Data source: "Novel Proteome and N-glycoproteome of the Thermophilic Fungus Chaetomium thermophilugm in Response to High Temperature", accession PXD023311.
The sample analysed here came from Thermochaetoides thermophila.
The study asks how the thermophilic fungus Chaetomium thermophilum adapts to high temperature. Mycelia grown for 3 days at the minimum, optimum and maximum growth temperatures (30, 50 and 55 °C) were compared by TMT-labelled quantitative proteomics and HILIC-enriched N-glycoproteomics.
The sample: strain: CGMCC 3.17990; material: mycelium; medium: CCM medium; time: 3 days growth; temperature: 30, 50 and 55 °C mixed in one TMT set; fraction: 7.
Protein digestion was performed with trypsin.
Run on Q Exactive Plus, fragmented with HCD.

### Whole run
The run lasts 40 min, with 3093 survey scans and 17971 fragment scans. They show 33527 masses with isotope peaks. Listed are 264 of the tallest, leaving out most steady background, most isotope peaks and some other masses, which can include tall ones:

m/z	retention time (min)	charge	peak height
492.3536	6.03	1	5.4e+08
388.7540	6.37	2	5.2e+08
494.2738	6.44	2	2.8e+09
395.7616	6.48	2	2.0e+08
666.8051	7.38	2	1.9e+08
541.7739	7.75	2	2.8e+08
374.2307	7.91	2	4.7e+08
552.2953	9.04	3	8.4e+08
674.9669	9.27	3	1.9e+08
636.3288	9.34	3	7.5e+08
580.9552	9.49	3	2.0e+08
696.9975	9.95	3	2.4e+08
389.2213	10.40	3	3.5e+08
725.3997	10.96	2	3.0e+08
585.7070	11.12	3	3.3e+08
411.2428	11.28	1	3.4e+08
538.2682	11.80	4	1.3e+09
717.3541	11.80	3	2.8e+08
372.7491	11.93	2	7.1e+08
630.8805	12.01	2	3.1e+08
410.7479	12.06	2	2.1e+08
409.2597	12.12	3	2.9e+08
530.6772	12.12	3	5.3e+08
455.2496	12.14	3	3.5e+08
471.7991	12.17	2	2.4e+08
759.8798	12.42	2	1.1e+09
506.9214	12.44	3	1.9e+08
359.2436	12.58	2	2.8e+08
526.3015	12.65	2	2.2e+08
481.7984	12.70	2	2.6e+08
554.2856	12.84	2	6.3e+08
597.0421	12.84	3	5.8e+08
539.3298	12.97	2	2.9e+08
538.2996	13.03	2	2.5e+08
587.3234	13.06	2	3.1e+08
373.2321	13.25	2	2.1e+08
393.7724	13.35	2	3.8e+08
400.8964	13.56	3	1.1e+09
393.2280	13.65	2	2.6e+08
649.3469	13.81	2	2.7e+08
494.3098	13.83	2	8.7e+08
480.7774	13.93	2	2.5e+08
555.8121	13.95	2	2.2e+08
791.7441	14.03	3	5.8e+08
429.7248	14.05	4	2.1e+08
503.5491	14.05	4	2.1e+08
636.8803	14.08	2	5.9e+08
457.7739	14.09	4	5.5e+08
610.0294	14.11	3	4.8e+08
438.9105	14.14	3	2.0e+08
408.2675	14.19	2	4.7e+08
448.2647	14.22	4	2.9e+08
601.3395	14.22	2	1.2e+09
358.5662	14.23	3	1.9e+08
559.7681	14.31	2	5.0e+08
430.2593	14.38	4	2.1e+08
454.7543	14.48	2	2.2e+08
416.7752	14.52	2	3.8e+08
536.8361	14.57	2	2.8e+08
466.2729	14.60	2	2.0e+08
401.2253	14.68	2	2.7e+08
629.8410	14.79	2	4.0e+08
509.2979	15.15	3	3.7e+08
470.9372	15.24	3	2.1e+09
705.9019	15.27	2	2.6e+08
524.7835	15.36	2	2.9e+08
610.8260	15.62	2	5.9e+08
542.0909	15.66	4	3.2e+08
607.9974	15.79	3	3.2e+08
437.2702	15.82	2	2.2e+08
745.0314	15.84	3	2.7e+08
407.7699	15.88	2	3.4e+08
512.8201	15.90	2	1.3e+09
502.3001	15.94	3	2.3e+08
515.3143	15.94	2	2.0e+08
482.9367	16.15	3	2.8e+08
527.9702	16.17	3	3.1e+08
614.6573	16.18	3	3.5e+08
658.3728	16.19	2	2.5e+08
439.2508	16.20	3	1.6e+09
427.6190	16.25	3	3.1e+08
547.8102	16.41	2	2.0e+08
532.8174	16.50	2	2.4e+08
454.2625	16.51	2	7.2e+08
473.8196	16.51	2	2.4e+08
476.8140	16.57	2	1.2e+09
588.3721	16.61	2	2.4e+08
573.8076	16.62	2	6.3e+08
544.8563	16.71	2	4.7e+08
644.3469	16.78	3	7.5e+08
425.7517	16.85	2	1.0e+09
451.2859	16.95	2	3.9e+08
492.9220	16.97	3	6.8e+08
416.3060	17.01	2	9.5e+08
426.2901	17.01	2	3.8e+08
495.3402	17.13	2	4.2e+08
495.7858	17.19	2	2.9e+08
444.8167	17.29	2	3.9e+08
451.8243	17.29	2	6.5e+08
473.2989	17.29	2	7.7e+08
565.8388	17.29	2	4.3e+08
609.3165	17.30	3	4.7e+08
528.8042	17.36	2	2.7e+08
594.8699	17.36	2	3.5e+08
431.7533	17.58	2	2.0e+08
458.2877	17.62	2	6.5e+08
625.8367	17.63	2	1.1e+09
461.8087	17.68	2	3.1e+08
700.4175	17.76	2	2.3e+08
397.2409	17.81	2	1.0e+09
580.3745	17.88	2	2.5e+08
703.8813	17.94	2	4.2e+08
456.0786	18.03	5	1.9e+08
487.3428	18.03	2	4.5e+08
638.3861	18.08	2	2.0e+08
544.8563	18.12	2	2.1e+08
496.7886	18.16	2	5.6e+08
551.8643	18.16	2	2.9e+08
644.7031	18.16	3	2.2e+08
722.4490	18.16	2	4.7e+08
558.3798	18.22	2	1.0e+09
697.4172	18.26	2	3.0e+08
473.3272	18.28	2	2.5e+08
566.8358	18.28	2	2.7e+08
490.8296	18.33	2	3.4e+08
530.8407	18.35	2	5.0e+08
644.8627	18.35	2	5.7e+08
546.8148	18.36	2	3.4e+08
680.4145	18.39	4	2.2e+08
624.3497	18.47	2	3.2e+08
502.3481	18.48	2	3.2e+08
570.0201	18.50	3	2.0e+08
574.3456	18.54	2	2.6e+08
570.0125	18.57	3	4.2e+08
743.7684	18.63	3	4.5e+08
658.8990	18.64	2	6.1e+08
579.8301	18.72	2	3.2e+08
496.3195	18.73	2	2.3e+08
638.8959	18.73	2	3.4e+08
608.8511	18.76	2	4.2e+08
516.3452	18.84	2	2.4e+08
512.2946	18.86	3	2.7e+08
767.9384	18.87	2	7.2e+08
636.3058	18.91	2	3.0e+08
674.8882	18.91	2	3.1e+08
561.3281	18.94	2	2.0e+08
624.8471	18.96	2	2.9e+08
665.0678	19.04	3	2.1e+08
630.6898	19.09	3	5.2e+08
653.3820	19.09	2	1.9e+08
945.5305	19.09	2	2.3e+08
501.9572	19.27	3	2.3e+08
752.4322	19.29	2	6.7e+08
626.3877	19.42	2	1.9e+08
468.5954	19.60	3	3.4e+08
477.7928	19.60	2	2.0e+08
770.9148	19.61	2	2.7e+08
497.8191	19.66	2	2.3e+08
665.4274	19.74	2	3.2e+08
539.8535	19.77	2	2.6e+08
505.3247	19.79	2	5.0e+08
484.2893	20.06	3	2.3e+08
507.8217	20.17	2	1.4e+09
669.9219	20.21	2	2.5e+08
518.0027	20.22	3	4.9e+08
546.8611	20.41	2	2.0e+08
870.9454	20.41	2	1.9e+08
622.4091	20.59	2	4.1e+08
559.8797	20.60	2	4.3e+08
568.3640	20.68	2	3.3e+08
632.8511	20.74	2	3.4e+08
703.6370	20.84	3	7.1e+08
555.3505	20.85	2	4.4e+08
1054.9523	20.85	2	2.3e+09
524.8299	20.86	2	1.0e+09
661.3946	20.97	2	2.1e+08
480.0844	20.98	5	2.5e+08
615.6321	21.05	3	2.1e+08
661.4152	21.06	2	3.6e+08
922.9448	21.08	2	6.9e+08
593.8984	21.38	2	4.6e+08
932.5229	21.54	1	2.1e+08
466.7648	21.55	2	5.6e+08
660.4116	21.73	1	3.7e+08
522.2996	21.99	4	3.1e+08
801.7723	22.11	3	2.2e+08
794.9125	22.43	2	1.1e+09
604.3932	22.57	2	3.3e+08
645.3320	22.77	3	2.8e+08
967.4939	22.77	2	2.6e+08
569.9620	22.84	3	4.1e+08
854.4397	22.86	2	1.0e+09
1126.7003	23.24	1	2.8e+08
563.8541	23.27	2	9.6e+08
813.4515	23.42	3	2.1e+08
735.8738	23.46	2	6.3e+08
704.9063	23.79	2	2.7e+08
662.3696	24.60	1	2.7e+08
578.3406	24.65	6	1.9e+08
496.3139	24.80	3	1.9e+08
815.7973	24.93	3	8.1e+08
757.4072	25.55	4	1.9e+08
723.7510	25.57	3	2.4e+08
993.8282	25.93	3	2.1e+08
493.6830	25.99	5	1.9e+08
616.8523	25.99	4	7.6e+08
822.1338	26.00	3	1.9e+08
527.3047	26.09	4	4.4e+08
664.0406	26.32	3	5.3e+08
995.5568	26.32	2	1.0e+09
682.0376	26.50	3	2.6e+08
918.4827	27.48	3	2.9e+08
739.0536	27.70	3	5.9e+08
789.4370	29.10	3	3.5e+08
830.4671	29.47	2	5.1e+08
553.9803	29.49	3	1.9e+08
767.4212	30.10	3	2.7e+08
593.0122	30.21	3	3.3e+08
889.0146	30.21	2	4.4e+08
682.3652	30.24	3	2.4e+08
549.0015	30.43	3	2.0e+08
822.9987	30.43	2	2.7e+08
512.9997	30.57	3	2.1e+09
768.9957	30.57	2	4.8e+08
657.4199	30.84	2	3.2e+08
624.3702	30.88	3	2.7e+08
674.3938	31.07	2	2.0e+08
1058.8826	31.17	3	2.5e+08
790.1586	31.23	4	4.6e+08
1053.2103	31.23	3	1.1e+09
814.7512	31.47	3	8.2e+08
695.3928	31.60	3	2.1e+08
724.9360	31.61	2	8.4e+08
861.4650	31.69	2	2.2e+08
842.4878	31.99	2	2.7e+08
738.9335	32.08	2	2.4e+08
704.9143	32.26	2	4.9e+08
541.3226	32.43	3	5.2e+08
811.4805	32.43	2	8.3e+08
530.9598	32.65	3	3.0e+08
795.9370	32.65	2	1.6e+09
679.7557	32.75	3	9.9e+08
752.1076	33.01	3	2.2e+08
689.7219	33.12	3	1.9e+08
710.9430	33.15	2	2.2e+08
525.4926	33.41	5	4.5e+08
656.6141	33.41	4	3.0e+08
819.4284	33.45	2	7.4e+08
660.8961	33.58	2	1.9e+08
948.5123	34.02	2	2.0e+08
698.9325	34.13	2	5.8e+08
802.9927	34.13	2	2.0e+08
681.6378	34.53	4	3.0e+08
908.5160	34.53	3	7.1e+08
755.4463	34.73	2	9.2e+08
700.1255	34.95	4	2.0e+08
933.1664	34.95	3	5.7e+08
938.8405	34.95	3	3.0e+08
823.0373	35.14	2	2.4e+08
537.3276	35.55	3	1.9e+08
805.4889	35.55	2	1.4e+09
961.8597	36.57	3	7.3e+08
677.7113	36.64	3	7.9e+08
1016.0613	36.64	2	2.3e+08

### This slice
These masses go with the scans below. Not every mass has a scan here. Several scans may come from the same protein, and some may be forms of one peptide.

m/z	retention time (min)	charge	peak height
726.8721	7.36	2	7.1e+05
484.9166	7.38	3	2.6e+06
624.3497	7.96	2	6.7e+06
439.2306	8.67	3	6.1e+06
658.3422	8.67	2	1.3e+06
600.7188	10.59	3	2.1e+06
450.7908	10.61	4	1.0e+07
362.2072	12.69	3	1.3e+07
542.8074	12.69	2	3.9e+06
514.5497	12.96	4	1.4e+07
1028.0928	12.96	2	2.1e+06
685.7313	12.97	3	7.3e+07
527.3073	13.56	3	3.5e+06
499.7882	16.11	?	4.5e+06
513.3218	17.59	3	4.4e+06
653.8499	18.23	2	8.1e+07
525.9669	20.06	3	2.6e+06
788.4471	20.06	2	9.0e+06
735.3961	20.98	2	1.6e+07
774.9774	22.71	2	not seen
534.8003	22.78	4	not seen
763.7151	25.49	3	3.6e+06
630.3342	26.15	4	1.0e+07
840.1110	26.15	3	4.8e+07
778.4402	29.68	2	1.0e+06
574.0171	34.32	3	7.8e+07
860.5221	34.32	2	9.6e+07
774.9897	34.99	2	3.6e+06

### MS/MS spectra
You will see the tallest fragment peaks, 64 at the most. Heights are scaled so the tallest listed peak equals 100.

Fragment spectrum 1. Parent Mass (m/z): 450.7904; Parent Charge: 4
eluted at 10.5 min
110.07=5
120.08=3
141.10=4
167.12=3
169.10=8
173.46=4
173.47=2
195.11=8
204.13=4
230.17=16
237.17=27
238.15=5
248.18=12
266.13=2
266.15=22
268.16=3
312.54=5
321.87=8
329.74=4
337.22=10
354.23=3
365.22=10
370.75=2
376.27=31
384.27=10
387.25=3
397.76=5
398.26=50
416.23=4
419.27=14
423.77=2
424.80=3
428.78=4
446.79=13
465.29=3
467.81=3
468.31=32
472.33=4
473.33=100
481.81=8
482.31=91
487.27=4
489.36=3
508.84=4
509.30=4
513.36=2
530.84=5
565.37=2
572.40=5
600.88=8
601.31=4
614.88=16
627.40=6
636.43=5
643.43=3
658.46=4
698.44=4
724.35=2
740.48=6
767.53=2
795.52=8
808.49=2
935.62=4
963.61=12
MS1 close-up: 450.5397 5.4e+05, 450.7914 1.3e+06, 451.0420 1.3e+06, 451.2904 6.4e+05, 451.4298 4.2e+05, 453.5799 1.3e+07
Peptide call: (+229.16)-AK(+229.16)HPAPPAVPK(+229.16)
Posterior probability: 99%
From: Putative myosin I binding protein (CTHT_0037770, G0S869, Chaetomium thermophilum)
Peak labels:
| m/z | ion |
|---|---|
| 376.27 | y(1) |
| 473.33 | y(2) |
| 237.17 | y(2)^2 |
| 572.40 | y(3) |
| 643.43 | y(4) |
| 740.48 | y(5) |
| 370.75 | y(5)^2 |
| 419.27 | y(6)^2 |
| 658.46 | b(2) |
| 329.74 | b(2)^2 |
| 795.52 | b(3) |
| 398.26 | b(3)^2 |
| 446.79 | b(4)^2 |
| 963.61 | b(5) |
| 482.31 | b(5)^2 |
| 321.87 | b(5)^3 |
| 530.84 | b(6)^2 |
| 354.23 | b(6)^3 |
| 614.88 | b(8)^2 |
| 767.53 | a(3) |
| 935.62 | a(5) |
| 141.10 | int. PA-CO |
| 167.12 | int. PP-CO |
| 169.10 | int. PA |
| 195.11 | int. PP |
| 266.15 | int. PAP |
| 268.16 | int. PAV |
| 365.22 | int. PPAV |
| 110.07 | Imm-H |
| 230.17 | cleaved tag |

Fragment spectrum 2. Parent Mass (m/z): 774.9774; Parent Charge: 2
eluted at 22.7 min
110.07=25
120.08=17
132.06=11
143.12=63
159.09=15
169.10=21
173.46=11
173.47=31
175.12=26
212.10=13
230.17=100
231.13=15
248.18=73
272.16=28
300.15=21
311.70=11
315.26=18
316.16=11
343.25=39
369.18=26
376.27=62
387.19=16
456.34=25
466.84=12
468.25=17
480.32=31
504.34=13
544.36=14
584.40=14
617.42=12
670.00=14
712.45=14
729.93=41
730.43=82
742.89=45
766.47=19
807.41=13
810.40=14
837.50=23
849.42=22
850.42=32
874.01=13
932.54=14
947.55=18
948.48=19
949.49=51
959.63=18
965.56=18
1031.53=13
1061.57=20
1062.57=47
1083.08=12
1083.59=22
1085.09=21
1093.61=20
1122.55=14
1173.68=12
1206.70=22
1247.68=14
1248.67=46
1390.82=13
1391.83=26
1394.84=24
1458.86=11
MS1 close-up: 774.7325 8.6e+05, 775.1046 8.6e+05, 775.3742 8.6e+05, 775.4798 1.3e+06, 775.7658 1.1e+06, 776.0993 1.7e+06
Peptide call: (+229.16)-LIQQGYLQK(+229.16)
Posterior probability: 99%
From: DNA replication complex GINS protein PSF1 (CTHT_0058080, G0SCQ7, Chaetomium thermophilum)
Peak labels:
| m/z | ion |
|---|---|
| 376.27 | y(1) |
| 504.34 | y(2) |
| 617.42 | y(3) |
| 837.50 | y(5) |
| 965.56 | y(6) |
| 1093.61 | y(7) |
| 1206.70 | y(8) |
| 343.25 | b(1) |
| 456.34 | b(2) |
| 584.40 | b(3) |
| 712.45 | b(4) |
| 932.54 | b(6) |
| 1173.68 | b(8) |
| 315.26 | a(1) |
| 766.47 | precursor-NH3^2 |
| 230.17 | cleaved tag |

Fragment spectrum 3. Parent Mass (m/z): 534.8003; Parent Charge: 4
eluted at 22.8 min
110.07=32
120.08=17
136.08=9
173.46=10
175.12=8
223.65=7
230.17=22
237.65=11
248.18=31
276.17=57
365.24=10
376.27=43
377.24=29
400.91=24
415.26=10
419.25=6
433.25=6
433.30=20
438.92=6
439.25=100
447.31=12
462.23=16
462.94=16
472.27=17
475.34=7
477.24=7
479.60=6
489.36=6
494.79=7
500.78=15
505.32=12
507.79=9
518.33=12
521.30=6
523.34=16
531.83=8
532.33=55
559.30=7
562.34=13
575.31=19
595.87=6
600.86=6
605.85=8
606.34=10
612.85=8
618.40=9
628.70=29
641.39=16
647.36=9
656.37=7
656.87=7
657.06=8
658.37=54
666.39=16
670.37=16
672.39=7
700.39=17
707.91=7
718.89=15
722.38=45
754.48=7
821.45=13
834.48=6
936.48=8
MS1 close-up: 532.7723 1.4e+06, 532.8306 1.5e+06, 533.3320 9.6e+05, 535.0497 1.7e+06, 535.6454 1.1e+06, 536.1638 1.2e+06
Peptide call: (+229.16)-K(+229.16)LFSEHDVFLADTR
Posterior probability: 99%
From: Uncharacterized protein (CTHT_0037280, G0S7X0, Chaetomium thermophilum)
Peak labels:
| m/z | ion |
|---|---|
| 175.12 | y(1) |
| 276.17 | y(2) |
| 462.23 | y(4) |
| 575.31 | y(5) |
| 722.38 | y(6) |
| 821.45 | y(7) |
| 936.48 | y(8) |
| 532.33 | b(5)^2 |
| 600.86 | b(6)^2 |
| 400.91 | b(6)^3 |
| 658.37 | b(7)^2 |
| 439.25 | b(7)^3 |
| 707.91 | b(8)^2 |
| 472.27 | b(8)^3 |
| 521.30 | b(9)^3 |
| 110.07 | Imm-H |
| 120.08 | Imm-F |
| 230.17 | cleaved tag |

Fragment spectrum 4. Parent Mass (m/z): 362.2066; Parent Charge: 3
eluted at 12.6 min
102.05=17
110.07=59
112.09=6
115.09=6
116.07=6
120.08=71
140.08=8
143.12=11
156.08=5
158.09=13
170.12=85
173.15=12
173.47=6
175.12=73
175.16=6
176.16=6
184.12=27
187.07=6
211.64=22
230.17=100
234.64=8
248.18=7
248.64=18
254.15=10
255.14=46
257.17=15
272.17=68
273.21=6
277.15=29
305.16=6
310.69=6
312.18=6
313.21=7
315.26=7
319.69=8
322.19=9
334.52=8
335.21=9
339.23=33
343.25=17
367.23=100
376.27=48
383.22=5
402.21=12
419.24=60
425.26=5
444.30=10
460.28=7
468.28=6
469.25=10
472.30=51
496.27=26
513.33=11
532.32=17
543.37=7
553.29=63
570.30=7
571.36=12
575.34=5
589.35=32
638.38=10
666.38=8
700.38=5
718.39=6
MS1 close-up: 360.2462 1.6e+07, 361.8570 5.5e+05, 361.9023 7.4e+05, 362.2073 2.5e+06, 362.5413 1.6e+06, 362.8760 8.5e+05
Peptide call: (+229.16)-HEGIFPR
Posterior probability: 99%
From: Putative myosin I binding protein (CTHT_0037770, G0S869, Chaetomium thermophilum)
Peak labels:
| m/z | ion |
|---|---|
| 175.12 | y(1) |
| 272.17 | y(2) |
| 419.24 | y(3) |
| 532.32 | y(4) |
| 589.35 | y(5) |
| 718.39 | y(6) |
| 367.23 | b(1) |
| 184.12 | b(1)^2 |
| 496.27 | b(2) |
| 248.64 | b(2)^2 |
| 553.29 | b(3) |
| 277.15 | b(3)^2 |
| 666.38 | b(4) |
| 158.09 | y(1)-NH3 |
| 255.14 | y(2)-NH3 |
| 402.21 | y(3)-NH3 |
| 700.38 | y(6)-H2O |
| 339.23 | a(1) |
| 468.28 | a(2) |
| 638.38 | a(4) |
| 187.07 | int. EG |
| 102.05 | Imm-E |
| 110.07 | Imm-H |
| 112.09 | Imm-R-NH3 |
| 120.08 | Imm-F |
| 230.17 | cleaved tag |

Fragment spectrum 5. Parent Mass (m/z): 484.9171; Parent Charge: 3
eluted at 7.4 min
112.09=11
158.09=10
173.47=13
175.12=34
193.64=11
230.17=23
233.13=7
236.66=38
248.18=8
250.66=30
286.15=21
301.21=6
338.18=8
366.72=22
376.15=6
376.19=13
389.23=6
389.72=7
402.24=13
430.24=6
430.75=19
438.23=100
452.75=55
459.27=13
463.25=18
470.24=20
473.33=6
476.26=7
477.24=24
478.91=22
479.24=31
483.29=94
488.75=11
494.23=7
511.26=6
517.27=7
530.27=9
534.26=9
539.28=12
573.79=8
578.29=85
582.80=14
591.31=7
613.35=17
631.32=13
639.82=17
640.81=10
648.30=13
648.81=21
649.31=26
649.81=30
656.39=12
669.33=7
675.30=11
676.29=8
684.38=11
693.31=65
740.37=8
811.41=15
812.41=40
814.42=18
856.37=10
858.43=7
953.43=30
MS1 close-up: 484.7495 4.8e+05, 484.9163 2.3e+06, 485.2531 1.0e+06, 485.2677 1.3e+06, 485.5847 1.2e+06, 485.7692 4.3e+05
Peptide call: (+229.16)-RNPYN(+0.98)TTSNR
Posterior probability: 99%
From: Ribosomal protein l34-like protein (CTHT_0071430, G0SFN0, Chaetomium thermophilum)
Peak labels:
| m/z | ion |
|---|---|
| 175.12 | y(1) |
| 376.19 | y(3) |
| 477.24 | y(4) |
| 578.29 | y(5) |
| 693.31 | y(6) |
| 856.37 | y(7) |
| 953.43 | y(8) |
| 193.64 | b(1)^2 |
| 250.66 | b(2)^2 |
| 438.23 | b(5)^2 |
| 488.75 | b(6)^2 |
| 539.28 | b(7)^2 |
| 582.80 | b(8)^2 |
| 639.82 | b(9)^2 |
| 158.09 | y(1)-NH3 |
| 675.30 | y(6)-H2O |
| 676.29 | y(6)-NH3 |
| 483.29 | b(2)-NH3 |
| 858.43 | b(5)-NH3 |
| 530.27 | b(7)-H2O^2 |
| 573.79 | b(8)-H2O^2 |
| 478.91 | precursor-H2O^3 |
| 479.24 | precursor-NH3^3 |
| 376.15 | int. PYN(+0.98) |
| 112.09 | Imm-R-NH3 |
| 230.17 | cleaved tag |

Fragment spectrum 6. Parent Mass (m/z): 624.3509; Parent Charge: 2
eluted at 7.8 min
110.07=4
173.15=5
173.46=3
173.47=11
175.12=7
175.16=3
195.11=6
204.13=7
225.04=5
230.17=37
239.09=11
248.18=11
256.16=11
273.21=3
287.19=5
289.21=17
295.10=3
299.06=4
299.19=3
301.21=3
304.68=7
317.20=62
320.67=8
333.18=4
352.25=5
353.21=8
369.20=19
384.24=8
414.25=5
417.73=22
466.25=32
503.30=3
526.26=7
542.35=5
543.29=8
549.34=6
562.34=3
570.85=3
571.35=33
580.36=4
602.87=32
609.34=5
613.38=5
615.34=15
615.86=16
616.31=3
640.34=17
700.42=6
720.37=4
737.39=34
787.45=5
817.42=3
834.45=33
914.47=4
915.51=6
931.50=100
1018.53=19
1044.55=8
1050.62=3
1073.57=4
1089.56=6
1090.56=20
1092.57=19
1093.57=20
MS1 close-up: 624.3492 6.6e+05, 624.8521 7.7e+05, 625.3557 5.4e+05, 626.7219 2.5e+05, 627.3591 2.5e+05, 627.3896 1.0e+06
Peptide call: (+229.16)-SPPPPPPSSR
Posterior probability: 99%
From: Putative myosin I binding protein (CTHT_0037770, G0S869, Chaetomium thermophilum)
Peak labels:
| m/z | ion |
|---|---|
| 175.12 | y(1) |
| 543.29 | y(5) |
| 640.34 | y(6) |
| 320.67 | y(6)^2 |
| 737.39 | y(7) |
| 369.20 | y(7)^2 |
| 834.45 | y(8) |
| 417.73 | y(8)^2 |
| 931.50 | y(9) |
| 466.25 | y(9)^2 |
| 317.20 | b(1) |
| 414.25 | b(2) |
| 526.26 | y(5)-NH3 |
| 720.37 | y(7)-NH3 |
| 817.42 | y(8)-NH3 |
| 914.47 | y(9)-NH3 |
| 289.21 | a(1) |
| 615.34 | precursor-H2O^2 |
| 195.11 | int. PP |
| 230.17 | cleaved tag |

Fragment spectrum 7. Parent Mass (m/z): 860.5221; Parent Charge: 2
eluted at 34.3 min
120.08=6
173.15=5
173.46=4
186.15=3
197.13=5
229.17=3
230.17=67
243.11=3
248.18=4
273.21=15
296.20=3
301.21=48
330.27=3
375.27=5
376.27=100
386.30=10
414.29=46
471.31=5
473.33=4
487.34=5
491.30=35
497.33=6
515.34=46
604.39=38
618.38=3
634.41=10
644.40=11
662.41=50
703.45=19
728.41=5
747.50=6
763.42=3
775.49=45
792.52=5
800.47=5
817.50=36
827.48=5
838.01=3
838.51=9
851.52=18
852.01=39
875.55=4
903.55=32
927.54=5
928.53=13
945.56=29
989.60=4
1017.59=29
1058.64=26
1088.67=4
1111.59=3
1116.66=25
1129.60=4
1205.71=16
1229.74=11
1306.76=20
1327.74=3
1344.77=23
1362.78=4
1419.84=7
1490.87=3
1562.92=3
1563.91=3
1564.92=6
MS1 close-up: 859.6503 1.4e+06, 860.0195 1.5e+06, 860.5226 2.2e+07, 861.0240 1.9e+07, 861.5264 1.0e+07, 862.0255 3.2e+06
Peptide call: (+229.16)-ALTFLQNVIDK(+229.16)
Posterior probability: 99%
From: Large ribosomal subunit protein uL22 (CTHT_0067970, G0SGY1, Chaetomium thermophilum)
Peak labels:
| m/z | ion |
|---|---|
| 376.27 | y(1) |
| 491.30 | y(2) |
| 604.39 | y(3) |
| 703.45 | y(4) |
| 817.50 | y(5) |
| 945.56 | y(6) |
| 1058.64 | y(7) |
| 1205.71 | y(8) |
| 1306.76 | y(9) |
| 1419.84 | y(10) |
| 301.21 | b(1) |
| 414.29 | b(2) |
| 515.34 | b(3) |
| 662.41 | b(4) |
| 775.49 | b(5) |
| 903.55 | b(6) |
| 1017.59 | b(7) |
| 1116.66 | b(8) |
| 1229.74 | b(9) |
| 1344.77 | b(10) |
| 800.47 | y(5)-NH3 |
| 927.54 | y(6)-H2O |
| 928.53 | y(6)-NH3 |
| 497.33 | b(3)-H2O |
| 644.40 | b(4)-H2O |
| 1327.74 | b(10)-NH3 |
| 273.21 | a(1) |
| 386.30 | a(2) |
| 487.34 | a(3) |
| 634.41 | a(4) |
| 747.50 | a(5) |
| 875.55 | a(6) |
| 989.60 | a(7) |
| 1088.67 | a(8) |
| 851.52 | precursor-H2O^2 |
| 852.01 | precursor-NH3^2 |
| 243.11 | int. QN |
| 120.08 | Imm-F |
| 230.17 | cleaved tag |

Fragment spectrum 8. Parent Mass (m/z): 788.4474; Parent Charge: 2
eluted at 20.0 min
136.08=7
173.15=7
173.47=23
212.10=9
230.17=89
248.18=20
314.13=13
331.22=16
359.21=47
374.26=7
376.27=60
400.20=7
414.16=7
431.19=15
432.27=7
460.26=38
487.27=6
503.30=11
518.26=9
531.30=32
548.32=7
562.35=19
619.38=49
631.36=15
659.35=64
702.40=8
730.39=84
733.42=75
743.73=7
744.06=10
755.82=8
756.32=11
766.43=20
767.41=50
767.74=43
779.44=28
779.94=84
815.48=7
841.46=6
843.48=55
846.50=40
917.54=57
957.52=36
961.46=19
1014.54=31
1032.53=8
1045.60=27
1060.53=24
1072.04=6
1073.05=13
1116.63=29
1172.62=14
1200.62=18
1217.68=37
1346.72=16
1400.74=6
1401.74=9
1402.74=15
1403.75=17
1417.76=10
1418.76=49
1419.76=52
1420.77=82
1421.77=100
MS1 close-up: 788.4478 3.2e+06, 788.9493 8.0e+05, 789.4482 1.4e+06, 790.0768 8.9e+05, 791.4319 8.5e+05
Peptide call: (+229.16)-ETAQAINGWK(+229.16)
Posterior probability: 99%
From: Large ribosomal subunit protein uL22 (CTHT_0067970, G0SGY1, Chaetomium thermophilum)
Peak labels:
| m/z | ion |
|---|---|
| 376.27 | y(1) |
| 562.35 | y(2) |
| 619.38 | y(3) |
| 733.42 | y(4) |
| 846.50 | y(5) |
| 917.54 | y(6) |
| 1045.60 | y(7) |
| 1116.63 | y(8) |
| 1217.68 | y(9) |
| 359.21 | b(1) |
| 460.26 | b(2) |
| 531.30 | b(3) |
| 659.35 | b(4) |
| 730.39 | b(5) |
| 843.48 | b(6) |
| 957.52 | b(7) |
| 1014.54 | b(8) |
| 1200.62 | b(9) |
| 331.22 | a(1) |
| 432.27 | a(2) |
| 503.30 | a(3) |
| 631.36 | a(4) |
| 702.40 | a(5) |
| 815.48 | a(6) |
| 1172.62 | a(9) |
| 779.44 | precursor-H2O^2 |
| 779.94 | precursor-NH3^2 |
| 230.17 | cleaved tag |

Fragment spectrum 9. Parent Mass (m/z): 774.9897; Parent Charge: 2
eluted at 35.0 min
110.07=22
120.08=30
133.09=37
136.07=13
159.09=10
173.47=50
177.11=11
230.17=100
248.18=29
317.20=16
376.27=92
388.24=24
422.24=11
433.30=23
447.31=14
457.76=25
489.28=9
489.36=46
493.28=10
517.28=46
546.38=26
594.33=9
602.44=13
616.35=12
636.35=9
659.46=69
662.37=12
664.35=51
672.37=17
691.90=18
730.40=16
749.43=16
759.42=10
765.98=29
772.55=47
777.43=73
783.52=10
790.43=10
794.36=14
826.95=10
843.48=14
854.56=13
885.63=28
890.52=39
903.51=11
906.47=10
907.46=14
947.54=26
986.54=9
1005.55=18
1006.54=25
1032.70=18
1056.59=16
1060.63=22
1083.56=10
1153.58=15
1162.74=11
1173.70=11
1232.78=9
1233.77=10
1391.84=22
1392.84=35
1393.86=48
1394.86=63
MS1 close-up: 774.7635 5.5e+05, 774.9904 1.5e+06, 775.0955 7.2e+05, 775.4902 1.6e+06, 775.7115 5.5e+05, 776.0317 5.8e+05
Peptide call: (+229.16)-SAQ(+0.98)FLIGLLK(+229.16)
Posterior probability: 99%
From: Large ribosomal subunit protein uL22 (CTHT_0067970, G0SGY1, Chaetomium thermophilum)
Peak labels:
| m/z | ion |
|---|---|
| 376.27 | y(1) |
| 489.36 | y(2) |
| 602.44 | y(3) |
| 659.46 | y(4) |
| 772.55 | y(5) |
| 885.63 | y(6) |
| 1032.70 | y(7) |
| 1232.78 | y(9) |
| 317.20 | b(1) |
| 388.24 | b(2) |
| 517.28 | b(3) |
| 664.35 | b(4) |
| 777.43 | b(5) |
| 890.52 | b(6) |
| 947.54 | b(7) |
| 1060.63 | b(8) |
| 1173.70 | b(9) |
| 759.42 | b(5)-H2O |
| 489.28 | a(3) |
| 636.35 | a(4) |
| 749.43 | a(5) |
| 765.98 | precursor-H2O^2 |
| 120.08 | Imm-F |
| 230.17 | cleaved tag |

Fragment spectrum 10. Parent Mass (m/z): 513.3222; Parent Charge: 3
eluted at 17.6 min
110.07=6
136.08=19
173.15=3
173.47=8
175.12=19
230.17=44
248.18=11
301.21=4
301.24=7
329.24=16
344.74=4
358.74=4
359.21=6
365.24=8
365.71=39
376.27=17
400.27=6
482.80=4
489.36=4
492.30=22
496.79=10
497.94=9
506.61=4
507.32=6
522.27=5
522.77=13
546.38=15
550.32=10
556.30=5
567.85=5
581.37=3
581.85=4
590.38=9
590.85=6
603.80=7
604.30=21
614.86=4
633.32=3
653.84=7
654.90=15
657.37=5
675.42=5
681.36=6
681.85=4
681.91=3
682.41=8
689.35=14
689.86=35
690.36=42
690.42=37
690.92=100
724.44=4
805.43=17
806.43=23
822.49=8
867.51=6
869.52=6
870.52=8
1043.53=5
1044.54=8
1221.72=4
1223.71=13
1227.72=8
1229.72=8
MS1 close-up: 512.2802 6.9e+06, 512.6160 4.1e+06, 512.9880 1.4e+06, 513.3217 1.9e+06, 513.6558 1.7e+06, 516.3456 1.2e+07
Peptide call: (+229.16)-EK(+229.16)FEGLK(+229.16)
Posterior probability: 90%
From: BPL/LPL catalytic domain-containing protein (CTHT_0044660, G0S959, Chaetomium thermophilum)
Peak labels:
| m/z | ion |
|---|---|
| 376.27 | y(1) |
| 489.36 | y(2) |
| 546.38 | y(3) |
| 675.42 | y(4) |
| 822.49 | y(5) |
| 590.38 | y(6)^2 |
| 359.21 | b(1) |
| 358.74 | b(2)^2 |
| 496.79 | b(4)^2 |
| 581.85 | b(6)^2 |
| 581.37 | y(6)-H2O^2 |
| 507.32 | precursor-H2O^3 |
| 230.17 | cleaved tag |

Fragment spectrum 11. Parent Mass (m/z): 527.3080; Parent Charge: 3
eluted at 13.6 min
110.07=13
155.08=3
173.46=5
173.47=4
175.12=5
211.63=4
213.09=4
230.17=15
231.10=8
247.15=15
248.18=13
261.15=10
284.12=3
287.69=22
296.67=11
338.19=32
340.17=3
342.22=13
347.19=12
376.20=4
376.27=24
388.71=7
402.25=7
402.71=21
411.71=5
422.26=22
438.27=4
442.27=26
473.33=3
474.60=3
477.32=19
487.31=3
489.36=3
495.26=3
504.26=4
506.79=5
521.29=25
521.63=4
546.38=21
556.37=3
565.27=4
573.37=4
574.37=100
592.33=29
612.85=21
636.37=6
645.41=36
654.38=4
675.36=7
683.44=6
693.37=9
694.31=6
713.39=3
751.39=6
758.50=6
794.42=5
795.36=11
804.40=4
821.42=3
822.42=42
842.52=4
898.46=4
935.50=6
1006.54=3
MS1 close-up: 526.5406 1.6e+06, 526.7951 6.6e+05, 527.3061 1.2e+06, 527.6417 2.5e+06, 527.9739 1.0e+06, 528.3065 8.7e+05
Peptide call: no peptide assigned

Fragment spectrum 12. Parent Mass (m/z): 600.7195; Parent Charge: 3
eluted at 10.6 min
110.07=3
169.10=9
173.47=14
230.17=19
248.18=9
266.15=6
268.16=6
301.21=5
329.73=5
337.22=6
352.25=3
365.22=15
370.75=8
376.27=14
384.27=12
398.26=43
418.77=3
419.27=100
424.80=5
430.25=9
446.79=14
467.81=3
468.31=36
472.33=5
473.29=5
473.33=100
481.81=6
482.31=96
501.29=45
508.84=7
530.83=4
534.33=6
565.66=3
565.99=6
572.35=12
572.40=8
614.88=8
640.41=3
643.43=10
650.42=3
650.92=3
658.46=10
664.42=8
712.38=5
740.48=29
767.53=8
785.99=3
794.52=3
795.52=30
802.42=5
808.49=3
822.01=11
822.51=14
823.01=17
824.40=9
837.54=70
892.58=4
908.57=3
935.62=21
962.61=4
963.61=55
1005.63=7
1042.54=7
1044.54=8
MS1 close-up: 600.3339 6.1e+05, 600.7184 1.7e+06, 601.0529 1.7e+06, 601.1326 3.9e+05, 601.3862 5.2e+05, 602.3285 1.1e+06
Same neutral mass as scan 1, in a different charge state and at about the same time. Shared peaks include scan 1's b(6)^2, b(8)^2, y(1), y(2), y(4), y(5), y(5)^2 and y(6)^2.
Peptide call: (+229.16)-AK(+229.16)HPAPPAVPK(+229.16)
Posterior probability: 99%
From: Putative myosin I binding protein (CTHT_0037770, G0S869, Chaetomium thermophilum)
Peak labels:
| m/z | ion |
|---|---|
| 376.27 | y(1) |
| 473.33 | y(2) |
| 643.43 | y(4) |
| 740.48 | y(5) |
| 370.75 | y(5)^2 |
| 837.54 | y(6) |
| 419.27 | y(6)^2 |
| 908.57 | y(7) |
| 1005.63 | y(8) |
| 301.21 | b(1) |
| 658.46 | b(2) |
| 329.73 | b(2)^2 |
| 795.52 | b(3) |
| 398.26 | b(3)^2 |
| 892.58 | b(4) |
| 446.79 | b(4)^2 |
| 963.61 | b(5) |
| 482.31 | b(5)^2 |
| 530.83 | b(6)^2 |
| 614.88 | b(8)^2 |
| 664.42 | b(9)^2 |
| 767.53 | a(3) |
| 935.62 | a(5) |
| 169.10 | int. PA |
| 266.15 | int. PAP |
| 268.16 | int. PAV |
| 365.22 | int. PPAV |
| 110.07 | Imm-H |
| 230.17 | cleaved tag |

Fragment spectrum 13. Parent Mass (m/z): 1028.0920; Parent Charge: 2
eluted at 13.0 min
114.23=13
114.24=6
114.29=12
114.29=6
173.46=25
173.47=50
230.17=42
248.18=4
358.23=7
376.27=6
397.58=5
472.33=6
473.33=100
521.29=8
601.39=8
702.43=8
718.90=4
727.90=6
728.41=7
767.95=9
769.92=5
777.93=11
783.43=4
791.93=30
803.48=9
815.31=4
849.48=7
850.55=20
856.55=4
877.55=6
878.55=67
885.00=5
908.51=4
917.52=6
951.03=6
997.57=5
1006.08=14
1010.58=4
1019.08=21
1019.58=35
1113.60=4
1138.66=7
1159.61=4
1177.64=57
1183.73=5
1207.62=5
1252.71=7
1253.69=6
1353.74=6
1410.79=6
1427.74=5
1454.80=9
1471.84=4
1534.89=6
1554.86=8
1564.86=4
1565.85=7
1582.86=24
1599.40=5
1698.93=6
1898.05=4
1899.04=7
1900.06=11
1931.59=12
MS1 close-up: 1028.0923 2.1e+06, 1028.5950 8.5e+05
Peptide call: (+229.16)-GAYK(+229.16)PYNTTQPK(+229.16)
Posterior probability: 99%
From: NADH dehydrogenase [ubiquinone] 1 alpha subcomplex subunit (CTHT_0027690, G0S775, Chaetomium thermophilum)
Peak labels:
| m/z | ion |
|---|---|
| 376.27 | y(1) |
| 473.33 | y(2) |
| 601.39 | y(3) |
| 702.43 | y(4) |
| 803.48 | y(5) |
| 917.52 | y(6) |
| 1177.64 | y(8) |
| 1534.89 | y(9) |
| 767.95 | y(9)^2 |
| 849.48 | y(10)^2 |
| 885.00 | y(11)^2 |
| 358.23 | b(2) |
| 521.29 | b(3) |
| 878.55 | b(4) |
| 1138.66 | b(6) |
| 1252.71 | b(7) |
| 1353.74 | b(8) |
| 1454.80 | b(9) |
| 727.90 | b(9)^2 |
| 1582.86 | b(10) |
| 791.93 | b(10)^2 |
| 718.90 | b(9)-H2O^2 |
| 1564.86 | b(10)-H2O |
| 850.55 | a(4) |
| 1554.86 | a(10) |
| 1019.08 | precursor-H2O^2 |
| 1019.58 | precursor-NH3^2 |
| 230.17 | cleaved tag |
| 728.41 | b(9)^2 iso1 |
| 1565.85 | b(10)-H2O iso1 |

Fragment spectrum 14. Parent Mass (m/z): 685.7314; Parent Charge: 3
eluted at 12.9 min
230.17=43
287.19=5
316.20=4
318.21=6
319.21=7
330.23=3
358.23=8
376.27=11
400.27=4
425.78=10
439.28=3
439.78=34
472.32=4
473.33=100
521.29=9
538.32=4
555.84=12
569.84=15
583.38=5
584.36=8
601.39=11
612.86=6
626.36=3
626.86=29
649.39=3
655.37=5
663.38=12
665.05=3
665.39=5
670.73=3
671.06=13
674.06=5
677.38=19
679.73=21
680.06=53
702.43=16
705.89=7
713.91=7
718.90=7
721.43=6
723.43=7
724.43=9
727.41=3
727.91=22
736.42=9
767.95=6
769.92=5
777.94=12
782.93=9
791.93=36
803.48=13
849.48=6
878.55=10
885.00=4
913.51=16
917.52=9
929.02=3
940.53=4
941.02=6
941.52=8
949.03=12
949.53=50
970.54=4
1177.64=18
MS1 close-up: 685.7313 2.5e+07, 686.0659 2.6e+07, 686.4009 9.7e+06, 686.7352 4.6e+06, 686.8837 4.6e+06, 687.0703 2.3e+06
The same neutral mass as scan 13, in a different charge state and at about the same time. The peaks in common include that scan's y(3), y(4), y(5), y(6), y(8), y(9)^2, y(10)^2 and y(11)^2.
Peptide call: (+229.16)-GAYK(+229.16)PYNTTQPK(+229.16)
Posterior probability: 99%
From: NADH dehydrogenase [ubiquinone] 1 alpha subcomplex subunit (CTHT_0027690, G0S775, Chaetomium thermophilum)
Peak labels:
| m/z | ion |
|---|---|
| 376.27 | y(1) |
| 473.33 | y(2) |
| 601.39 | y(3) |
| 702.43 | y(4) |
| 803.48 | y(5) |
| 917.52 | y(6) |
| 1177.64 | y(8) |
| 767.95 | y(9)^2 |
| 849.48 | y(10)^2 |
| 885.00 | y(11)^2 |
| 287.19 | b(1) |
| 358.23 | b(2) |
| 521.29 | b(3) |
| 878.55 | b(4) |
| 439.78 | b(4)^2 |
| 569.84 | b(6)^2 |
| 626.86 | b(7)^2 |
| 677.38 | b(8)^2 |
| 727.91 | b(9)^2 |
| 791.93 | b(10)^2 |
| 583.38 | y(3)-H2O |
| 584.36 | y(3)-NH3 |
| 718.90 | b(9)-H2O^2 |
| 782.93 | b(10)-H2O^2 |
| 330.23 | a(2) |
| 679.73 | precursor-H2O^3 |
| 680.06 | precursor-NH3^3 |
| 230.17 | cleaved tag |

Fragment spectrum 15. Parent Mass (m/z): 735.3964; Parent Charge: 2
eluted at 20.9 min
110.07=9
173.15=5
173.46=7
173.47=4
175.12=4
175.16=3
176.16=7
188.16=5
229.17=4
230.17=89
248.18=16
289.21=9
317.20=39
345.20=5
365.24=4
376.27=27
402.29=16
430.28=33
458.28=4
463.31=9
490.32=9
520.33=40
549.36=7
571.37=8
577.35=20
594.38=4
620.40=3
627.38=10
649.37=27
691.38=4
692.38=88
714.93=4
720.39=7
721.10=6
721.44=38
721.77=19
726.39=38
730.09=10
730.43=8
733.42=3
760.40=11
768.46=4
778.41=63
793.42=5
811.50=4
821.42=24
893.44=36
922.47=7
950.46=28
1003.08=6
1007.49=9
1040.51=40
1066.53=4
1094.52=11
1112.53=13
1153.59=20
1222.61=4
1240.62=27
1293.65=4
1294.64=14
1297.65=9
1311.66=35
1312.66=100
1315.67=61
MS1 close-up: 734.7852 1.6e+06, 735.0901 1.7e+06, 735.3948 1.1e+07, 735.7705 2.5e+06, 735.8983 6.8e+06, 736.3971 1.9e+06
Peptide call: no peptide assigned

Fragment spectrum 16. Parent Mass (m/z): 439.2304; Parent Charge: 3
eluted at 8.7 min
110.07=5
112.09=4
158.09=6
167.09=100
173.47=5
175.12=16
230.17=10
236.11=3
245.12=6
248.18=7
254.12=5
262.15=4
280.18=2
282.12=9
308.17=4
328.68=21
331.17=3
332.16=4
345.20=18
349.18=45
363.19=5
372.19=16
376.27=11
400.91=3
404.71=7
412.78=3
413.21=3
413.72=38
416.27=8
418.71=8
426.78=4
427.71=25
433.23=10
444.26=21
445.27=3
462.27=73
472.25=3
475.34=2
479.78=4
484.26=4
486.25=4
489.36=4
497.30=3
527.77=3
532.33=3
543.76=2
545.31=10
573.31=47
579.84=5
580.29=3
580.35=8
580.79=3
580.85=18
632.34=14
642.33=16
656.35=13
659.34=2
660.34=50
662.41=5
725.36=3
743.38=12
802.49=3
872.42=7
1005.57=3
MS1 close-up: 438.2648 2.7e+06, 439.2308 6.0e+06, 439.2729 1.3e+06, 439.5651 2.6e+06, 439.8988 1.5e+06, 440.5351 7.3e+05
Peptide call: (+229.16)-DVESH(+57.02)LSSR
Posterior probability: 90%
From: Large ribosomal subunit protein uL22 (CTHT_0067970, G0SGY1, Chaetomium thermophilum)
Peak labels:
| m/z | ion |
|---|---|
| 175.12 | y(1) |
| 262.15 | y(2) |
| 349.18 | y(3) |
| 462.27 | y(4) |
| 656.35 | y(5) |
| 328.68 | y(5)^2 |
| 743.38 | y(6) |
| 372.19 | y(6)^2 |
| 872.42 | y(7) |
| 486.25 | y(8)^2 |
| 345.20 | b(1) |
| 444.26 | b(2) |
| 573.31 | b(3) |
| 660.34 | b(4) |
| 427.71 | b(5)^2 |
| 484.26 | b(6)^2 |
| 527.77 | b(7)^2 |
| 158.09 | y(1)-NH3 |
| 245.12 | y(2)-NH3 |
| 331.17 | y(3)-H2O |
| 332.16 | y(3)-NH3 |
| 725.36 | y(6)-H2O |
| 363.19 | y(6)-H2O^2 |
| 642.33 | b(4)-H2O |
| 418.71 | b(5)-H2O^2 |
| 416.27 | a(2) |
| 545.31 | a(3) |
| 632.34 | a(4) |
| 433.23 | precursor-H2O^3 |
| 254.12 | int. SH(+57.02)-CO |
| 280.18 | int. H(+57.02)L-CO |
| 282.12 | int. SH(+57.02) |
| 308.17 | int. H(+57.02)L |
| 110.07 | Imm-H |
| 112.09 | Imm-R-NH3 |
| 230.17 | cleaved tag |

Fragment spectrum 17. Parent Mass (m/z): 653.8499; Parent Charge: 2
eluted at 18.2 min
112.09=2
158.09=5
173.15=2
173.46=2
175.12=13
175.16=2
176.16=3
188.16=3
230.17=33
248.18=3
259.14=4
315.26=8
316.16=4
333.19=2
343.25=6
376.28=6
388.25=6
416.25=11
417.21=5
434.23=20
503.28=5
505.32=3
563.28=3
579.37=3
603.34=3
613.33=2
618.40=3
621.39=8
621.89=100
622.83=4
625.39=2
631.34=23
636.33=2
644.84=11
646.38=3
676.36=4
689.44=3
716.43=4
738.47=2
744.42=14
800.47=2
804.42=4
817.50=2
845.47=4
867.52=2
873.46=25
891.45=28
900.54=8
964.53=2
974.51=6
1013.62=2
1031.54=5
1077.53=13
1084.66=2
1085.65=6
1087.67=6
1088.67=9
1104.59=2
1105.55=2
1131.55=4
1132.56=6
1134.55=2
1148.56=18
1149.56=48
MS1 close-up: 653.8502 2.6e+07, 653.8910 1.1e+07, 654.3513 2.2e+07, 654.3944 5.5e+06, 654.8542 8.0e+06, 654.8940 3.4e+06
Peptide call: (+229.16)-WSQIETGTR
Posterior probability: 99%
From: FAD-binding PCMH-type domain-containing protein (CTHT_0069200, G0SH96, Chaetomium thermophilum)
Peak labels:
| m/z | ion |
|---|---|
| 175.12 | y(1) |
| 333.19 | y(3) |
| 434.23 | y(4) |
| 563.28 | y(5) |
| 676.36 | y(6) |
| 804.42 | y(7) |
| 891.45 | y(8) |
| 416.25 | b(1) |
| 503.28 | b(2) |
| 631.34 | b(3) |
| 744.42 | b(4) |
| 873.46 | b(5) |
| 974.51 | b(6) |
| 1031.54 | b(7) |
| 158.09 | y(1)-NH3 |
| 259.14 | y(2)-NH3 |
| 316.16 | y(3)-NH3 |
| 417.21 | y(4)-NH3 |
| 613.33 | b(3)-H2O |
| 388.25 | a(1) |
| 603.34 | a(3) |
| 716.43 | a(4) |
| 845.47 | a(5) |
| 644.84 | precursor-H2O^2 |
| 112.09 | Imm-R-NH3 |
| 230.17 | cleaved tag |
Apparently also in the isolation window: (+229.16)-IM(+15.99)QALEK(+229.16), charge 2, m/z 653.89; its peaks: y(1) 376.28, y(2) 505.32, y(3) 618.40, y(4) 689.44, y(5) 817.50, y(6) 964.53

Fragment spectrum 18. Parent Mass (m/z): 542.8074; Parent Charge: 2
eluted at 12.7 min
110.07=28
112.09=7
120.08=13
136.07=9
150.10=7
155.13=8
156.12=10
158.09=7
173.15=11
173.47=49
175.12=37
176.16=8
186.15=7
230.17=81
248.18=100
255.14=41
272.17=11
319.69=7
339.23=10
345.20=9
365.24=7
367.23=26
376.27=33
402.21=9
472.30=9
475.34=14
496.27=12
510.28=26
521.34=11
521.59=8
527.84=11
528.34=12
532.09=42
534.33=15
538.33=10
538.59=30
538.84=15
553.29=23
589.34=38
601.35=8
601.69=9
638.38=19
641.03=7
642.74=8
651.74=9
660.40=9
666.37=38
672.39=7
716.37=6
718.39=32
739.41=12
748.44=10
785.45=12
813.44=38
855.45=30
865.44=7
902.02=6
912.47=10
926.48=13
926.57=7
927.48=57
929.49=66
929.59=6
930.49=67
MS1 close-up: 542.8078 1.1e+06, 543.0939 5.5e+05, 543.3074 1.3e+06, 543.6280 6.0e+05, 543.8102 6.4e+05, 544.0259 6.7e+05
The same neutral mass as scan 4, in a different charge state and at about the same time. Shared peaks include scan 4's b(1), b(2), b(3), b(4), y(1), y(2), y(5) and y(6).
Peptide call: (+229.16)-HEGIFPR
Posterior probability: 99%
From: Putative myosin I binding protein (CTHT_0037770, G0S869, Chaetomium thermophilum)
Peak labels:
| m/z | ion |
|---|---|
| 175.12 | y(1) |
| 272.17 | y(2) |
| 589.34 | y(5) |
| 718.39 | y(6) |
| 367.23 | b(1) |
| 496.27 | b(2) |
| 553.29 | b(3) |
| 666.37 | b(4) |
| 813.44 | b(5) |
| 158.09 | y(1)-NH3 |
| 255.14 | y(2)-NH3 |
| 402.21 | y(3)-NH3 |
| 339.23 | a(1) |
| 638.38 | a(4) |
| 785.45 | a(5) |
| 110.07 | Imm-H |
| 112.09 | Imm-R-NH3 |
| 120.08 | Imm-F |
| 230.17 | cleaved tag |

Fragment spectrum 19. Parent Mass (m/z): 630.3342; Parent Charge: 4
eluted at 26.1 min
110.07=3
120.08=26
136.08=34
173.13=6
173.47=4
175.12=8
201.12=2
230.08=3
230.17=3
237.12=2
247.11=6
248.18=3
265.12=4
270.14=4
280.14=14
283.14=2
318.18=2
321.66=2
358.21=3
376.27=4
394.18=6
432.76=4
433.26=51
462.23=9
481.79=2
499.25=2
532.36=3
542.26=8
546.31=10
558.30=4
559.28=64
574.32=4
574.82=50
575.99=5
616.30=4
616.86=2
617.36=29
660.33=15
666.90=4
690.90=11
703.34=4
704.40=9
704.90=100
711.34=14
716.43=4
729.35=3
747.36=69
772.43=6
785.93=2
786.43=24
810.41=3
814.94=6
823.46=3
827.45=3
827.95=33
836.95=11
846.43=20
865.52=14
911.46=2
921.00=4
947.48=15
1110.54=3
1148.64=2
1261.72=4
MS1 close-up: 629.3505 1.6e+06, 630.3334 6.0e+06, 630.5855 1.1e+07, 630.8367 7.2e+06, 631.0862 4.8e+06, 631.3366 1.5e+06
Peptide call: (+229.16)-K(+229.16)YDPEGLFYTVSTPGTER
Posterior probability: 99%
From: FAD-binding PCMH-type domain-containing protein (CTHT_0069200, G0SH96, Chaetomium thermophilum)
Peak labels:
| m/z | ion |
|---|---|
| 175.12 | y(1) |
| 462.23 | y(4) |
| 559.28 | y(5) |
| 280.14 | y(5)^2 |
| 660.33 | y(6) |
| 747.36 | y(7) |
| 846.43 | y(8) |
| 947.48 | y(9) |
| 1110.54 | y(10) |
| 865.52 | b(3) |
| 433.26 | b(3)^2 |
| 481.79 | b(4)^2 |
| 546.31 | b(5)^2 |
| 1148.64 | b(6) |
| 574.82 | b(6)^2 |
| 1261.72 | b(7) |
| 704.90 | b(8)^2 |
| 786.43 | b(9)^2 |
| 836.95 | b(10)^2 |
| 542.26 | y(5)-NH3 |
| 321.66 | y(6)-H2O^2 |
| 729.35 | y(7)-H2O |
| 827.95 | b(10)-H2O^2 |
| 921.00 | b(12)-H2O^2 |
| 173.13 | int. TV-CO |
| 201.12 | int. TV |
| 237.12 | int. YT-CO |
| 247.11 | int. YT-H2O |
| 265.12 | int. YT |
| 318.18 | int. GLF |
| 120.08 | Imm-F |
| 136.08 | Imm-Y |
| 230.17 | cleaved tag |

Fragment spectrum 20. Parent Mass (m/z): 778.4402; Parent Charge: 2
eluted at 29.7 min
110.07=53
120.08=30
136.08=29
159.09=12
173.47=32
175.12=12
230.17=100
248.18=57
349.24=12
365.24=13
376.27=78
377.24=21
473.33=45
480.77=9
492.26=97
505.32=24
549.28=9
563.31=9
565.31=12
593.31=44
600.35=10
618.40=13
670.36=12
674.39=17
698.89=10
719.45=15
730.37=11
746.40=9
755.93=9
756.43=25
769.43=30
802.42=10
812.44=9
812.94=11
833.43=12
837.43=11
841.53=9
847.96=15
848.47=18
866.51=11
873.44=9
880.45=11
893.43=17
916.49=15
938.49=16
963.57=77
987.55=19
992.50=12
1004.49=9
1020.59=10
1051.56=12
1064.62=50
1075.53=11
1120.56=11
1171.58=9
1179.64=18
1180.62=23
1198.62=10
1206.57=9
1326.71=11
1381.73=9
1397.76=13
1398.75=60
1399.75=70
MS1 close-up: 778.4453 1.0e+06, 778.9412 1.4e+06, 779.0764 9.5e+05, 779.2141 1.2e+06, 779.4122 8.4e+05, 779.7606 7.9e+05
Peptide call: (+229.16)-FDTPFTLEK(+229.16)
Posterior probability: 99%
From: Extracellular serine-rich protein (CTHT_0045490, G0S9D8, Chaetomium thermophilum)
Peak labels:
| m/z | ion |
|---|---|
| 376.27 | y(1) |
| 505.32 | y(2) |
| 618.40 | y(3) |
| 719.45 | y(4) |
| 866.51 | y(5) |
| 963.57 | y(6) |
| 1064.62 | y(7) |
| 1179.64 | y(8) |
| 377.24 | b(1) |
| 492.26 | b(2) |
| 593.31 | b(3) |
| 837.43 | b(5) |
| 938.49 | b(6) |
| 1051.56 | b(7) |
| 349.24 | a(1) |
| 565.31 | a(3) |
| 769.43 | precursor-H2O^2 |
| 120.08 | Imm-F |
| 230.17 | cleaved tag |

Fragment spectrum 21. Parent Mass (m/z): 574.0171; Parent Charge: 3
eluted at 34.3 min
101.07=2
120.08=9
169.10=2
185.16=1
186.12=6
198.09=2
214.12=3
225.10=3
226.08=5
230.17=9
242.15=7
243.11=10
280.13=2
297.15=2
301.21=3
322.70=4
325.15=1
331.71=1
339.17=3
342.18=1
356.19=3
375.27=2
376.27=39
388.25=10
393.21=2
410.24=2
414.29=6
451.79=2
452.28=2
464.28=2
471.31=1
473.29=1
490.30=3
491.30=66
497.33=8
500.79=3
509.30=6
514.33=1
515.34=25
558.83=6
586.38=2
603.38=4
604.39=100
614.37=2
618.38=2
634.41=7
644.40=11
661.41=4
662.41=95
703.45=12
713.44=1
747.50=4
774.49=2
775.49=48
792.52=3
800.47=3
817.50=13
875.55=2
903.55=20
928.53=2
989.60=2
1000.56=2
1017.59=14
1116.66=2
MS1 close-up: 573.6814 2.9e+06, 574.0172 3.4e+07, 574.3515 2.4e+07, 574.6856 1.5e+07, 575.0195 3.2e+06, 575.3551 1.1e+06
The same neutral mass as scan 7, in a different charge state and at about the same time. Recurring here: scan 7's b(6), b(7), b(8), y(1), y(2), y(3), y(4) and y(5).
Peptide call: (+229.16)-ALTFLQNVIDK(+229.16)
Posterior probability: 99%
From: Large ribosomal subunit protein uL22 (CTHT_0067970, G0SGY1, Chaetomium thermophilum)
Peak labels:
| m/z | ion |
|---|---|
| 376.27 | y(1) |
| 491.30 | y(2) |
| 604.39 | y(3) |
| 703.45 | y(4) |
| 817.50 | y(5) |
| 301.21 | b(1) |
| 414.29 | b(2) |
| 515.34 | b(3) |
| 662.41 | b(4) |
| 775.49 | b(5) |
| 903.55 | b(6) |
| 1017.59 | b(7) |
| 1116.66 | b(8) |
| 473.29 | y(2)-H2O |
| 586.38 | y(3)-H2O |
| 800.47 | y(5)-NH3 |
| 928.53 | y(6)-NH3 |
| 464.28 | y(6)-H2O^2 |
| 497.33 | b(3)-H2O |
| 644.40 | b(4)-H2O |
| 1000.56 | b(7)-NH3 |
| 634.41 | a(4) |
| 747.50 | a(5) |
| 875.55 | a(6) |
| 989.60 | a(7) |
| 186.12 | int. NV-CO |
| 214.12 | int. NV |
| 242.15 | int. LQ |
| 243.11 | int. QN |
| 342.18 | int. QNV |
| 356.19 | int. LQN |
| 101.07 | Imm-Q |
| 120.08 | Imm-F |
| 230.17 | cleaved tag |

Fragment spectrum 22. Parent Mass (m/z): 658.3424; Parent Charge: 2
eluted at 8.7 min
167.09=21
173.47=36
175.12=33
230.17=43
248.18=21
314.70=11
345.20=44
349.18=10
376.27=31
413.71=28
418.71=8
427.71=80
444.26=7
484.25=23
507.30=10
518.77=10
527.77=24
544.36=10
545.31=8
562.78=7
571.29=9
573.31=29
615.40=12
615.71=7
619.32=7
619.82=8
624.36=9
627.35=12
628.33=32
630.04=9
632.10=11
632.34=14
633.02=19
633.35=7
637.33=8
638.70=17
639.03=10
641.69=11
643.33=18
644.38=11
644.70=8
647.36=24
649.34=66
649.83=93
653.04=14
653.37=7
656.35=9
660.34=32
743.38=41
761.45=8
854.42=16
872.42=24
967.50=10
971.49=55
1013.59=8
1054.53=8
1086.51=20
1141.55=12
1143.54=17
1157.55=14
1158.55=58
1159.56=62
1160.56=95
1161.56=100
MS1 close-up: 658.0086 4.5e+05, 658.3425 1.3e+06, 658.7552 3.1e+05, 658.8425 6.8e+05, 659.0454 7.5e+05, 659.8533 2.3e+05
Same neutral mass as scan 16, at another charge and at about the same time. Shared peaks include that scan's b(5)^2, b(6)^2, b(7)^2, y(1), y(3), y(5), y(6) and y(7).
Peptide call: (+229.16)-DVESH(+57.02)LSSR
Posterior probability: 75%
From: Large ribosomal subunit protein uL22 (CTHT_0067970, G0SGY1, Chaetomium thermophilum), if the peptide is right
Peak labels:
| m/z | ion |
|---|---|
| 175.12 | y(1) |
| 349.18 | y(3) |
| 656.35 | y(5) |
| 743.38 | y(6) |
| 872.42 | y(7) |
| 971.49 | y(8) |
| 345.20 | b(1) |
| 444.26 | b(2) |
| 573.31 | b(3) |
| 660.34 | b(4) |
| 854.42 | b(5) |
| 427.71 | b(5)^2 |
| 967.50 | b(6) |
| 484.25 | b(6)^2 |
| 1054.53 | b(7) |
| 527.77 | b(7)^2 |
| 571.29 | b(8)^2 |
| 418.71 | b(5)-H2O^2 |
| 518.77 | b(7)-H2O^2 |
| 545.31 | a(3) |
| 632.34 | a(4) |
| 649.34 | precursor-H2O^2 |
| 649.83 | precursor-NH3^2 |
| 230.17 | cleaved tag |

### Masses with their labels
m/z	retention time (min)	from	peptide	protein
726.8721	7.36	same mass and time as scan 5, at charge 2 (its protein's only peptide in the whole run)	(+229.16)-RNPYN(+0.98)TTSNR	Ribosomal protein l34-like protein (G0SFN0) (rests on one peptide)
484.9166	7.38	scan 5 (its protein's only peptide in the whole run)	(+229.16)-RNPYN(+0.98)TTSNR	Ribosomal protein l34-like protein (G0SFN0) (rests on one peptide)
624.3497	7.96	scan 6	(+229.16)-SPPPPPPSSR	Putative myosin I binding protein (G0S869)
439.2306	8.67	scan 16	(+229.16)-DVESH(+57.02)LSSR	Large ribosomal subunit protein uL22 (G0SGY1)
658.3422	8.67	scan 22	(+229.16)-DVESH(+57.02)LSSR (uncertain)	Large ribosomal subunit protein uL22 (G0SGY1), if the peptide is right
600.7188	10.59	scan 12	(+229.16)-AK(+229.16)HPAPPAVPK(+229.16)	Putative myosin I binding protein (G0S869)
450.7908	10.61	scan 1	(+229.16)-AK(+229.16)HPAPPAVPK(+229.16)	Putative myosin I binding protein (G0S869)
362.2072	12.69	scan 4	(+229.16)-HEGIFPR	Putative myosin I binding protein (G0S869)
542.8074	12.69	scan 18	(+229.16)-HEGIFPR	Putative myosin I binding protein (G0S869)
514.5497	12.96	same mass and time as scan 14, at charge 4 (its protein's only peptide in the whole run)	(+229.16)-GAYK(+229.16)PYNTTQPK(+229.16)	NADH dehydrogenase [ubiquinone] 1 alpha subcomplex subunit (G0S775) (rests on one peptide)
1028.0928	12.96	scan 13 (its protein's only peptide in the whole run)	(+229.16)-GAYK(+229.16)PYNTTQPK(+229.16)	NADH dehydrogenase [ubiquinone] 1 alpha subcomplex subunit (G0S775) (rests on one peptide)
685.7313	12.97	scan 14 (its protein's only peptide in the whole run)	(+229.16)-GAYK(+229.16)PYNTTQPK(+229.16)	NADH dehydrogenase [ubiquinone] 1 alpha subcomplex subunit (G0S775) (rests on one peptide)
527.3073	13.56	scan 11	not assigned	-
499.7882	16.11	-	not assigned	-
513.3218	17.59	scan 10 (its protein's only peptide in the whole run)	(+229.16)-EK(+229.16)FEGLK(+229.16)	BPL/LPL catalytic domain-containing protein (G0S959) (rests on one peptide)
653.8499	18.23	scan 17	(+229.16)-WSQIETGTR	FAD-binding PCMH-type domain-containing protein (G0SH96)
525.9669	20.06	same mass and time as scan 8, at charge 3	(+229.16)-ETAQAINGWK(+229.16)	Large ribosomal subunit protein uL22 (G0SGY1)
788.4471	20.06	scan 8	(+229.16)-ETAQAINGWK(+229.16)	Large ribosomal subunit protein uL22 (G0SGY1)
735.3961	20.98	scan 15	not assigned	-
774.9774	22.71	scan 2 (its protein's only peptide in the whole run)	(+229.16)-LIQQGYLQK(+229.16)	DNA replication complex GINS protein PSF1 (G0SCQ7) (rests on one peptide)
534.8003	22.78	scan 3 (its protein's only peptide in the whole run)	(+229.16)-K(+229.16)LFSEHDVFLADTR	Uncharacterized protein (G0S7X0) (rests on one peptide)
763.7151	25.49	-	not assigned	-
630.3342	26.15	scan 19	(+229.16)-K(+229.16)YDPEGLFYTVSTPGTER	FAD-binding PCMH-type domain-containing protein (G0SH96)
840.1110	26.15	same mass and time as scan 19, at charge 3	(+229.16)-K(+229.16)YDPEGLFYTVSTPGTER	FAD-binding PCMH-type domain-containing protein (G0SH96)
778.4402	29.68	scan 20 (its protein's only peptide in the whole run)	(+229.16)-FDTPFTLEK(+229.16)	Extracellular serine-rich protein (G0S9D8) (rests on one peptide)
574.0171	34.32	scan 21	(+229.16)-ALTFLQNVIDK(+229.16)	Large ribosomal subunit protein uL22 (G0SGY1)
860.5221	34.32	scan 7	(+229.16)-ALTFLQNVIDK(+229.16)	Large ribosomal subunit protein uL22 (G0SGY1)
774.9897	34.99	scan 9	(+229.16)-SAQ(+0.98)FLIGLLK(+229.16)	Large ribosomal subunit protein uL22 (G0SGY1)

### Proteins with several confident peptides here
- Scans 1, 4, 6, 12 and 18: 3 peptides of Putative myosin I binding protein (CTHT_0037770, G0S869, Chaetomium thermophilum). These scans cover residues 50-56, 424-434 and 910-919 of its 1215 residues.
- Scans 7, 8, 9, 16 and 21: 4 peptides of Large ribosomal subunit protein uL22 (CTHT_0067970, G0SGY1, Chaetomium thermophilum). These scans cover residues 31-40, 44-54, 87-96 and 166-174 of its 187 residues. Scan 22 may belong here too.
- Scans 17 and 19: 2 peptides of FAD-binding PCMH-type domain-containing protein (CTHT_0069200, G0SH96, Chaetomium thermophilum). These scans cover residues 572-598 of its 603 residues.